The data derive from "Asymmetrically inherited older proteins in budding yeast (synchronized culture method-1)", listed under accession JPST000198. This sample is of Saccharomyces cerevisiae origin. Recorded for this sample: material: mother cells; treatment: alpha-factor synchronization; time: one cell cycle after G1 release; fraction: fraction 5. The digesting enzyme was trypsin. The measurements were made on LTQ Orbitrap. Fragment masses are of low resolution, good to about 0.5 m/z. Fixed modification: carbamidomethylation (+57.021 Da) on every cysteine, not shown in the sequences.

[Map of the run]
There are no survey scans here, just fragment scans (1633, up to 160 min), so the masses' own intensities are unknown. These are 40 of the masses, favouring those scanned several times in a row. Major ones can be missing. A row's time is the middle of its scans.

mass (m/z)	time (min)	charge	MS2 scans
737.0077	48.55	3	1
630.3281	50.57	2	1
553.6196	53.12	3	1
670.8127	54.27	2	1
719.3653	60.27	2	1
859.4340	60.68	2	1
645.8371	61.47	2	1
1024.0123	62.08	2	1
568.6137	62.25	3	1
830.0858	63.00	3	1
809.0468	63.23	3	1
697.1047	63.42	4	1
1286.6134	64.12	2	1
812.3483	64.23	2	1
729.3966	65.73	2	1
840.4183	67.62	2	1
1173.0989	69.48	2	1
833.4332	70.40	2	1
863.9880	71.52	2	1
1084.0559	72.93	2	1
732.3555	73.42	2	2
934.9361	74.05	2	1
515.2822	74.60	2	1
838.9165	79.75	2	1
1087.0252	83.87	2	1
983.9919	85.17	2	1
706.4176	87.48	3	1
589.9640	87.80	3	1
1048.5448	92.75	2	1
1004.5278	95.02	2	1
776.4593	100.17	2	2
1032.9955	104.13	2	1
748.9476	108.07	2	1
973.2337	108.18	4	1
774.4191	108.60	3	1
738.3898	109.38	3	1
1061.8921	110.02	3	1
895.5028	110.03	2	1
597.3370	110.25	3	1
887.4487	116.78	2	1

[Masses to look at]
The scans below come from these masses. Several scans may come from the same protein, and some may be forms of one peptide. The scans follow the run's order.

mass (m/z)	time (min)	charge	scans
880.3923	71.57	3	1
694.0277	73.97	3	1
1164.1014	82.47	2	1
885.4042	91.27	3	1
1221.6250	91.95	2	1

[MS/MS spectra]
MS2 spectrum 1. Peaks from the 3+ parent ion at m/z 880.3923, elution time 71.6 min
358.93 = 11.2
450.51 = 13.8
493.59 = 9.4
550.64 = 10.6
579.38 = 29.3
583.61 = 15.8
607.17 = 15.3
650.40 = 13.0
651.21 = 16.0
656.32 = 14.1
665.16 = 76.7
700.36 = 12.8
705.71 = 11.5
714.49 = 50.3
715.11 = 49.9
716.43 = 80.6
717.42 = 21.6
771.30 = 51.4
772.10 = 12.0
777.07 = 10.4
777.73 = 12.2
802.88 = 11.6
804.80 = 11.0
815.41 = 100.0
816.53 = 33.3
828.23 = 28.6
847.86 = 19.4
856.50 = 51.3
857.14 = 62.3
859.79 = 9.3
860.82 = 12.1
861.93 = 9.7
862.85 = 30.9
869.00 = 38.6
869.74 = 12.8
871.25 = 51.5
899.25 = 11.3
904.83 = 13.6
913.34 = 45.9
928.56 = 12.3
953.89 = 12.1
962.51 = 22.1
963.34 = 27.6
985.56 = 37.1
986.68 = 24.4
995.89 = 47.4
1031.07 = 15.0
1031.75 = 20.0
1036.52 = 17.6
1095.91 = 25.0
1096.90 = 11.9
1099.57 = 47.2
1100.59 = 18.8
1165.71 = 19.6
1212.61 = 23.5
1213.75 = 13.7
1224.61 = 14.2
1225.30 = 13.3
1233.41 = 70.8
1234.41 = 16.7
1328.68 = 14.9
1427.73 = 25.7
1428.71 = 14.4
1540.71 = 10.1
Assignment: YFHSDRDDEYVLNGIVHECDR (confident)
Protein: Enhancer of translation termination 1 (ETT1, Q08421)
Peak annotations:
358.93 = 11.2 (y_5(2+))
450.51 = 13.8 (y_3)
493.59 = 9.4 (y_8(2+))
550.64 = 10.6 (y_9(2+))
579.38 = 29.3 (y_4)
583.61 = 15.8 (b_9(2+))
607.17 = 15.3 (y_10(2+))
650.40 = 13.0 (b_5)
651.21 = 16.0 (unassigned)
656.32 = 14.1 (unassigned)
665.16 = 76.7 (b_10(2+))
700.36 = 12.8 (unassigned)
705.71 = 11.5 (unassigned)
714.49 = 50.3 (b_11(2+))
715.11 = 49.9 (unassigned)
716.43 = 80.6 (y_5)
717.42 = 21.6 (y_5 M+1)
771.30 = 51.4 (b_12(2+))
772.10 = 12.0 (unassigned)
777.07 = 10.4 (unassigned)
777.73 = 12.2 (unassigned)
802.88 = 11.6 (y_13(2+))
804.80 = 11.0 (unassigned)
815.41 = 100.0 (y_6)
816.53 = 33.3 (y_6 M+1)
828.23 = 28.6 (b_13(2+))
847.86 = 19.4 (unassigned)
856.50 = 51.3 (b_14(2+))
857.14 = 62.3 (unassigned)
859.79 = 9.3 (y_14(2+))
860.82 = 12.1 (unassigned)
861.93 = 9.7 (unassigned)
862.85 = 30.9 (unassigned)
869.00 = 38.6 (unassigned)
869.74 = 12.8 (unassigned)
871.25 = 51.5 (unassigned)
899.25 = 11.3 (unassigned)
904.83 = 13.6 (unassigned)
913.34 = 45.9 (b_15(2+))
928.56 = 12.3 (y_7)
953.89 = 12.1 (unassigned)
962.51 = 22.1 (b_16(2+))
963.34 = 27.6 (unassigned)
985.56 = 37.1 (y_8)
986.68 = 24.4 (y_8 M+1)
995.89 = 47.4 (y_16(2+))
1031.07 = 15.0 (b_17(2+))
1031.75 = 20.0 (unassigned)
1036.52 = 17.6 (b_8)
1095.91 = 25.0 (b_18(2+))
1096.90 = 11.9 (unassigned)
1099.57 = 47.2 (y_9)
1100.59 = 18.8 (y_9 M+1)
1165.71 = 19.6 (unassigned)
1212.61 = 23.5 (y_10)
1213.75 = 13.7 (y_10 M+1)
1224.61 = 14.2 (unassigned)
1225.30 = 13.3 (unassigned)
1233.41 = 70.8 (b_20(2+))
1234.41 = 16.7 (unassigned)
1328.68 = 14.9 (b_10)
1427.73 = 25.7 (b_11)
1428.71 = 14.4 (b_11 M+1)
1540.71 = 10.1 (b_12)

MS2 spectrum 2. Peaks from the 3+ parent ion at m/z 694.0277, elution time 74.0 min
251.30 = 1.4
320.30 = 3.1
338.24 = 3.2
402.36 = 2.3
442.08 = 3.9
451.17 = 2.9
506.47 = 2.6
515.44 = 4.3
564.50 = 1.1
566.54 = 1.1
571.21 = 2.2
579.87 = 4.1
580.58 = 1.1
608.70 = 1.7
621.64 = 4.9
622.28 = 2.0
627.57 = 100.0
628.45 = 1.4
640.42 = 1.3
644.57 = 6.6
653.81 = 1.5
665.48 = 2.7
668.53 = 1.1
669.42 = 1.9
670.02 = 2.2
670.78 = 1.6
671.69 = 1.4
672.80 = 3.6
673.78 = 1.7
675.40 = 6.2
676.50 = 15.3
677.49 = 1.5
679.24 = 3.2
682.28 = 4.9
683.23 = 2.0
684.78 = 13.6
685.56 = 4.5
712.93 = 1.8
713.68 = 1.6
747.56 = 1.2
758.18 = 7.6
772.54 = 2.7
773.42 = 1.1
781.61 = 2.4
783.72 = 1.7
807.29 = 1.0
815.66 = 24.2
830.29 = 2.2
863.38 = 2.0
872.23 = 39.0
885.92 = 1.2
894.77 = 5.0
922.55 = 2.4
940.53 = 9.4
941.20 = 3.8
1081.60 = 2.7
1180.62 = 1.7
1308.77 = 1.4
Assignment: SLHLDNLEEEQKEIINR (confident)
Protein: Putative aryl-alcohol dehydrogenase AAD16 (AAD16, Q02895)
Peak annotations:
251.30 = 1.4 (unassigned)
320.30 = 3.1 (b_3-18)
338.24 = 3.2 (b_3)
402.36 = 2.3 (y_3)
442.08 = 3.9 (unassigned)
451.17 = 2.9 (unassigned)
506.47 = 2.6 (y_8-18(2+))
515.44 = 4.3 (unassigned)
564.50 = 1.1 (unassigned)
566.54 = 1.1 (unassigned)
571.21 = 2.2 (unassigned)
579.87 = 4.1 (y_9(2+))
580.58 = 1.1 (unassigned)
608.70 = 1.7 (unassigned)
621.64 = 4.9 (unassigned)
622.28 = 2.0 (unassigned)
627.57 = 100.0 (y_15(3+))
628.45 = 1.4 (unassigned)
640.42 = 1.3 (unassigned)
644.57 = 6.6 (unassigned)
653.81 = 1.5 (unassigned)
665.48 = 2.7 (unassigned)
668.53 = 1.1 (unassigned)
669.42 = 1.9 (unassigned)
670.02 = 2.2 (unassigned)
670.78 = 1.6 (unassigned)
671.69 = 1.4 (unassigned)
672.80 = 3.6 (unassigned)
673.78 = 1.7 (unassigned)
675.40 = 6.2 (unassigned)
676.50 = 15.3 (unassigned)
677.49 = 1.5 (unassigned)
679.24 = 3.2 (unassigned)
682.28 = 4.9 (unassigned)
683.23 = 2.0 (unassigned)
684.78 = 13.6 (unassigned)
685.56 = 4.5 (unassigned)
712.93 = 1.8 (unassigned)
713.68 = 1.6 (unassigned)
747.56 = 1.2 (unassigned)
758.18 = 7.6 (y_12(2+))
772.54 = 2.7 (y_6)
773.42 = 1.1 (y_6 M+1)
781.61 = 2.4 (unassigned)
783.72 = 1.7 (unassigned)
807.29 = 1.0 (unassigned)
815.66 = 24.2 (y_13(2+))
830.29 = 2.2 (unassigned)
863.38 = 2.0 (unassigned)
872.23 = 39.0 (y_14(2+))
885.92 = 1.2 (unassigned)
894.77 = 5.0 (unassigned)
922.55 = 2.4 (b_8)
940.53 = 9.4 (y_15(2+))
941.20 = 3.8 (unassigned)
1081.60 = 2.7 (unassigned)
1180.62 = 1.7 (b_10)
1308.77 = 1.4 (unassigned)

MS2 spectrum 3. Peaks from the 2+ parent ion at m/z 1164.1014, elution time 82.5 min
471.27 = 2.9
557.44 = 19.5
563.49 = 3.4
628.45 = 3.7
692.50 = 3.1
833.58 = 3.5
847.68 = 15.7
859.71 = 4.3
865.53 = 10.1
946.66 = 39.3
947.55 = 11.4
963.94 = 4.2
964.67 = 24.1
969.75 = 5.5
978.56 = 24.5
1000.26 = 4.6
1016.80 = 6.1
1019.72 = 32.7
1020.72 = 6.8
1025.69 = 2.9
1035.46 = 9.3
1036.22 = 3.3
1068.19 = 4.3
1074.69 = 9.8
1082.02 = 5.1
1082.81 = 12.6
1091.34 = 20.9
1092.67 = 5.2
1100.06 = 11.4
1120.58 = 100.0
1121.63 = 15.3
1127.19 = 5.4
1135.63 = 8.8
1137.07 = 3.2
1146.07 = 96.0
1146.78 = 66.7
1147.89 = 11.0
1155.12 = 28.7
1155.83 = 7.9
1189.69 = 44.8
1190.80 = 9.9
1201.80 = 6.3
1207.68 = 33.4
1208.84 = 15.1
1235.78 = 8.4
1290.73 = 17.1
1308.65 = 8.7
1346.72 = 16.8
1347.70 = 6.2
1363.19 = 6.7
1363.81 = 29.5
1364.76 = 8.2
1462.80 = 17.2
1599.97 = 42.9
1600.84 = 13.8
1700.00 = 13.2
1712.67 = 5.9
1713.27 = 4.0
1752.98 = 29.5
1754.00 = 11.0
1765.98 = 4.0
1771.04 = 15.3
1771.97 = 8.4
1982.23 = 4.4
Assignment: EKDELLHVQDTPMYAPISLK (confident)
Protein: Ribosome biogenesis protein YTM1 (YTM1, Q12024)
Peak annotations:
471.27 = 2.9 (unassigned)
557.44 = 19.5 (y_5)
563.49 = 3.4 (unassigned)
628.45 = 3.7 (y_6)
692.50 = 3.1 (unassigned)
833.58 = 3.5 (unassigned)
847.68 = 15.7 (b_7-18)
859.71 = 4.3 (unassigned)
865.53 = 10.1 (b_7)
946.66 = 39.3 (b_8-18)
947.55 = 11.4 (unassigned)
963.94 = 4.2 (unassigned)
964.67 = 24.1 (b_8)
969.75 = 5.5 (unassigned)
978.56 = 24.5 (unassigned)
1000.26 = 4.6 (unassigned)
1016.80 = 6.1 (unassigned)
1019.72 = 32.7 (y_9)
1020.72 = 6.8 (y_9 M+1)
1025.69 = 2.9 (unassigned)
1035.46 = 9.3 (unassigned)
1036.22 = 3.3 (unassigned)
1068.19 = 4.3 (unassigned)
1074.69 = 9.8 (b_9-18)
1082.02 = 5.1 (unassigned)
1082.81 = 12.6 (unassigned)
1091.34 = 20.9 (unassigned)
1092.67 = 5.2 (b_9)
1100.06 = 11.4 (y_19(2+))
1120.58 = 100.0 (y_10)
1121.63 = 15.3 (y_10 M+1)
1127.19 = 5.4 (unassigned)
1135.63 = 8.8 (unassigned)
1137.07 = 3.2 (unassigned)
1146.07 = 96.0 (unassigned)
1146.78 = 66.7 (unassigned)
1147.89 = 11.0 (unassigned)
1155.12 = 28.7 (p-18(2+))
1155.83 = 7.9 (unassigned)
1189.69 = 44.8 (b_10-18)
1190.80 = 9.9 (b_10-18 M+1)
1201.80 = 6.3 (unassigned)
1207.68 = 33.4 (b_10)
1208.84 = 15.1 (b_10 M+1)
1235.78 = 8.4 (y_11)
1290.73 = 17.1 (b_11-18)
1308.65 = 8.7 (b_11)
1346.72 = 16.8 (y_12-17)
1347.70 = 6.2 (y_12-17 M+1)
1363.19 = 6.7 (unassigned)
1363.81 = 29.5 (y_12)
1364.76 = 8.2 (y_12 M+1)
1462.80 = 17.2 (y_13)
1599.97 = 42.9 (y_14)
1600.84 = 13.8 (y_14 M+1)
1700.00 = 13.2 (b_14)
1712.67 = 5.9 (unassigned)
1713.27 = 4.0 (unassigned)
1752.98 = 29.5 (b_15-18)
1754.00 = 11.0 (b_15-18 M+1)
1765.98 = 4.0 (unassigned)
1771.04 = 15.3 (b_15)
1771.97 = 8.4 (b_15 M+1)
1982.23 = 4.4 (unassigned)

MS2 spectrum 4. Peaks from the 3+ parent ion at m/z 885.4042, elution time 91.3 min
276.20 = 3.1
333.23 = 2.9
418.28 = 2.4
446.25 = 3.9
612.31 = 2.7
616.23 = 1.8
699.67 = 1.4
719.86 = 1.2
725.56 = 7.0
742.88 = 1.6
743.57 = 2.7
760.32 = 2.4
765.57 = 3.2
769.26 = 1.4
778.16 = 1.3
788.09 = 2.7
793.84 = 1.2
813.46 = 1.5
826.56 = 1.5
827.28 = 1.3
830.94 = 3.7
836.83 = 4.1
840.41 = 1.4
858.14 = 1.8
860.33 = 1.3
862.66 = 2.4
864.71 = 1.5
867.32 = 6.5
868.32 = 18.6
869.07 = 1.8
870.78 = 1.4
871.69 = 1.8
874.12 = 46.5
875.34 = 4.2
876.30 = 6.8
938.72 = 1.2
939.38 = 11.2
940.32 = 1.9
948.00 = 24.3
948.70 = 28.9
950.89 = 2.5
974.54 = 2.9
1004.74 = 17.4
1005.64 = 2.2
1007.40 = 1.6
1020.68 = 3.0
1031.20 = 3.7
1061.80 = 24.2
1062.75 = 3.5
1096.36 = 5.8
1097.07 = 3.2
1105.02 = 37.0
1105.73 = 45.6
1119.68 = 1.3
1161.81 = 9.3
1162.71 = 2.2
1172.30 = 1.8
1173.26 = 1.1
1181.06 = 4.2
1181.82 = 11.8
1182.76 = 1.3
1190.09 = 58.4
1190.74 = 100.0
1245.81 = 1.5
Assignment: FQGLSNIENSDMAQVNHEMSQFK (confident)
Protein: DNA repair protein RAD50 (RAD50, P12753)
Peak annotations:
276.20 = 3.1 (unassigned)
333.23 = 2.9 (b_3)
418.28 = 2.4 (a_4)
446.25 = 3.9 (b_4)
612.31 = 2.7 (unassigned)
616.23 = 1.8 (unassigned)
699.67 = 1.4 (unassigned)
719.86 = 1.2 (unassigned)
725.56 = 7.0 (y_12(2+))
742.88 = 1.6 (unassigned)
743.57 = 2.7 (unassigned)
760.32 = 2.4 (b_7)
765.57 = 3.2 (unassigned)
769.26 = 1.4 (unassigned)
778.16 = 1.3 (unassigned)
788.09 = 2.7 (unassigned)
793.84 = 1.2 (unassigned)
813.46 = 1.5 (unassigned)
826.56 = 1.5 (unassigned)
827.28 = 1.3 (unassigned)
830.94 = 3.7 (unassigned)
836.83 = 4.1 (unassigned)
840.41 = 1.4 (unassigned)
858.14 = 1.8 (unassigned)
860.33 = 1.3 (unassigned)
862.66 = 2.4 (unassigned)
864.71 = 1.5 (unassigned)
867.32 = 6.5 (unassigned)
868.32 = 18.6 (unassigned)
869.07 = 1.8 (unassigned)
870.78 = 1.4 (unassigned)
871.69 = 1.8 (unassigned)
874.12 = 46.5 (unassigned)
875.34 = 4.2 (unassigned)
876.30 = 6.8 (unassigned)
938.72 = 1.2 (unassigned)
939.38 = 11.2 (y_16-17(2+) or y_16-18(2+))
940.32 = 1.9 (unassigned)
948.00 = 24.3 (y_16(2+))
948.70 = 28.9 (unassigned)
950.89 = 2.5 (unassigned)
974.54 = 2.9 (unassigned)
1004.74 = 17.4 (y_17(2+))
1005.64 = 2.2 (unassigned)
1007.40 = 1.6 (unassigned)
1020.68 = 3.0 (unassigned)
1031.20 = 3.7 (unassigned)
1061.80 = 24.2 (y_18(2+))
1062.75 = 3.5 (unassigned)
1096.36 = 5.8 (unassigned)
1097.07 = 3.2 (unassigned)
1105.02 = 37.0 (y_19(2+))
1105.73 = 45.6 (unassigned)
1119.68 = 1.3 (unassigned)
1161.81 = 9.3 (y_20(2+))
1162.71 = 2.2 (unassigned)
1172.30 = 1.8 (unassigned)
1173.26 = 1.1 (unassigned)
1181.06 = 4.2 (unassigned)
1181.82 = 11.8 (unassigned)
1182.76 = 1.3 (unassigned)
1190.09 = 58.4 (y_21(2+))
1190.74 = 100.0 (unassigned)
1245.81 = 1.5 (unassigned)

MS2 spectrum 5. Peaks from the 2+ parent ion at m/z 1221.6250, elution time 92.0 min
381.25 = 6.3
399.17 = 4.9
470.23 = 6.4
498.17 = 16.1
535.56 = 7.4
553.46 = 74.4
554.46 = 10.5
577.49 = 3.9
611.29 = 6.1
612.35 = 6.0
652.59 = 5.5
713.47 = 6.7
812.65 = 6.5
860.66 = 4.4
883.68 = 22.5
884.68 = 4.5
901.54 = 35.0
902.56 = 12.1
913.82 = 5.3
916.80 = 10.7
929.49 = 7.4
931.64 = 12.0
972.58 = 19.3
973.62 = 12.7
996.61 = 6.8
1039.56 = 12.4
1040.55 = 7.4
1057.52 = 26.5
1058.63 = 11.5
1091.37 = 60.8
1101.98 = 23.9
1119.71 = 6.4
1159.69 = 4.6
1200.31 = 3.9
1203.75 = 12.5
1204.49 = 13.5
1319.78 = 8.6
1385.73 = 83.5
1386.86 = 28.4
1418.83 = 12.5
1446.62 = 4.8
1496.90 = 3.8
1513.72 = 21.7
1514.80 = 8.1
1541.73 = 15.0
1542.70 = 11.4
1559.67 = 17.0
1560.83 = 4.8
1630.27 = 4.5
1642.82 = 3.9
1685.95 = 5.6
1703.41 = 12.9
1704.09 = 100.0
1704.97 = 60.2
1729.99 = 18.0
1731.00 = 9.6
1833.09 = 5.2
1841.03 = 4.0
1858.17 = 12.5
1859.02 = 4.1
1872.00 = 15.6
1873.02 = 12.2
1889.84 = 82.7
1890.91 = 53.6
Assignment: CTPLLQSEQPEYIACVPPVIK (confident)
Protein: Zinc-regulated transporter 3 (ZRT3, P34240)
Peak annotations:
381.25 = 6.3 (unassigned)
399.17 = 4.9 (unassigned)
470.23 = 6.4 (unassigned)
498.17 = 16.1 (unassigned)
535.56 = 7.4 (y_5-18)
553.46 = 74.4 (y_5)
554.46 = 10.5 (y_5 M+1)
577.49 = 3.9 (unassigned)
611.29 = 6.1 (unassigned)
612.35 = 6.0 (unassigned)
652.59 = 5.5 (y_6)
713.47 = 6.7 (b_6)
812.65 = 6.5 (y_7)
860.66 = 4.4 (unassigned)
883.68 = 22.5 (y_8)
884.68 = 4.5 (y_8 M+1)
901.54 = 35.0 (a_8)
902.56 = 12.1 (unassigned)
913.82 = 5.3 (unassigned)
916.80 = 10.7 (unassigned)
929.49 = 7.4 (b_8)
931.64 = 12.0 (unassigned)
972.58 = 19.3 (unassigned)
973.62 = 12.7 (unassigned)
996.61 = 6.8 (y_9)
1039.56 = 12.4 (b_9-18)
1040.55 = 7.4 (unassigned)
1057.52 = 26.5 (b_9)
1058.63 = 11.5 (b_9 M+1)
1091.37 = 60.8 (y_19(2+))
1101.98 = 23.9 (unassigned)
1119.71 = 6.4 (unassigned)
1159.69 = 4.6 (y_10)
1200.31 = 3.9 (unassigned)
1203.75 = 12.5 (unassigned)
1204.49 = 13.5 (unassigned)
1319.78 = 8.6 (unassigned)
1385.73 = 83.5 (y_12)
1386.86 = 28.4 (y_12 M+1)
1418.83 = 12.5 (unassigned)
1446.62 = 4.8 (b_12)
1496.90 = 3.8 (y_13-17)
1513.72 = 21.7 (y_13)
1514.80 = 8.1 (y_13 M+1)
1541.73 = 15.0 (b_13-18)
1542.70 = 11.4 (unassigned)
1559.67 = 17.0 (b_13)
1560.83 = 4.8 (b_13 M+1)
1630.27 = 4.5 (unassigned)
1642.82 = 3.9 (y_14)
1685.95 = 5.6 (unassigned)
1703.41 = 12.9 (unassigned)
1704.09 = 100.0 (unassigned)
1704.97 = 60.2 (unassigned)
1729.99 = 18.0 (y_15)
1731.00 = 9.6 (y_15 M+1)
1833.09 = 5.2 (unassigned)
1841.03 = 4.0 (y_16-17)
1858.17 = 12.5 (y_16)
1859.02 = 4.1 (y_16 M+1)
1872.00 = 15.6 (b_16-18)
1873.02 = 12.2 (b_16-18 M+1)
1889.84 = 82.7 (b_16)
1890.91 = 53.6 (b_16 M+1)

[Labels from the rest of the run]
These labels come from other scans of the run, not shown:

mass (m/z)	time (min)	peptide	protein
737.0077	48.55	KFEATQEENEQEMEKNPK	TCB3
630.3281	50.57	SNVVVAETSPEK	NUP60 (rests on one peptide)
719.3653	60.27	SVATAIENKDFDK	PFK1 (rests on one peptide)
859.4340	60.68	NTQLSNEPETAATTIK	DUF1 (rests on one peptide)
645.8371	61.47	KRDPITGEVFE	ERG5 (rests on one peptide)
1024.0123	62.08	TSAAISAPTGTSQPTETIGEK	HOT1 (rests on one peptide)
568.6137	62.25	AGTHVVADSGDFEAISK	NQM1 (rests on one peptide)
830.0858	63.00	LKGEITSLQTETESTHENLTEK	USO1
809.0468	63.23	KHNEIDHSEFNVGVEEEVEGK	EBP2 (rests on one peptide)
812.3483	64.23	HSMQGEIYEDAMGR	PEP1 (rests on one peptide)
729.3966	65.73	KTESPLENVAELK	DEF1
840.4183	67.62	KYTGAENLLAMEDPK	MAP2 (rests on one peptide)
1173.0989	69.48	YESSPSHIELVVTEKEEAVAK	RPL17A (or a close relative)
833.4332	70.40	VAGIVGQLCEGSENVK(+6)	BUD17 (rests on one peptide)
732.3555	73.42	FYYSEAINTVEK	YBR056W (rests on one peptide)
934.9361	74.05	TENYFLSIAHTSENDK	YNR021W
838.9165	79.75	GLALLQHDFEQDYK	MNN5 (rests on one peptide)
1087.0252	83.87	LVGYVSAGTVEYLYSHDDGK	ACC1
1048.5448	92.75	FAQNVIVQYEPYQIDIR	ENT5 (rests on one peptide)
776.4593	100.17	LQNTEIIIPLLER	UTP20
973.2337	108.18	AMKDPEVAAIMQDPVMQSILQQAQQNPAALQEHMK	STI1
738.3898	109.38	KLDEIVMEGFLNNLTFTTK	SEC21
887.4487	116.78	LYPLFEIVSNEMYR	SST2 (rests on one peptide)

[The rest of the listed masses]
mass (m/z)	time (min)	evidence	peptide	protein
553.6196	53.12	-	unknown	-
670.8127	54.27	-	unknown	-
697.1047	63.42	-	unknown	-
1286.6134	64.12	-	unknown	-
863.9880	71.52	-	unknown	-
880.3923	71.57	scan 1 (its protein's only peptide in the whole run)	YFHSDRDDEYVLNGIVHECDR	ETT1 (rests on one peptide)
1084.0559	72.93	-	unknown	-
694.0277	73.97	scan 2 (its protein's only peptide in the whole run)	SLHLDNLEEEQKEIINR	AAD16 (rests on one peptide)
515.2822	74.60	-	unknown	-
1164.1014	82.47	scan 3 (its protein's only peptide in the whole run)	EKDELLHVQDTPMYAPISLK	YTM1 (rests on one peptide)
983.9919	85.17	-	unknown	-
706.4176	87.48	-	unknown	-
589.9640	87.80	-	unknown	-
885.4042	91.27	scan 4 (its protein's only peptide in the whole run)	FQGLSNIENSDMAQVNHEMSQFK	RAD50 (rests on one peptide)
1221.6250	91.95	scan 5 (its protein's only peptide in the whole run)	CTPLLQSEQPEYIACVPPVIK	ZRT3 (rests on one peptide)
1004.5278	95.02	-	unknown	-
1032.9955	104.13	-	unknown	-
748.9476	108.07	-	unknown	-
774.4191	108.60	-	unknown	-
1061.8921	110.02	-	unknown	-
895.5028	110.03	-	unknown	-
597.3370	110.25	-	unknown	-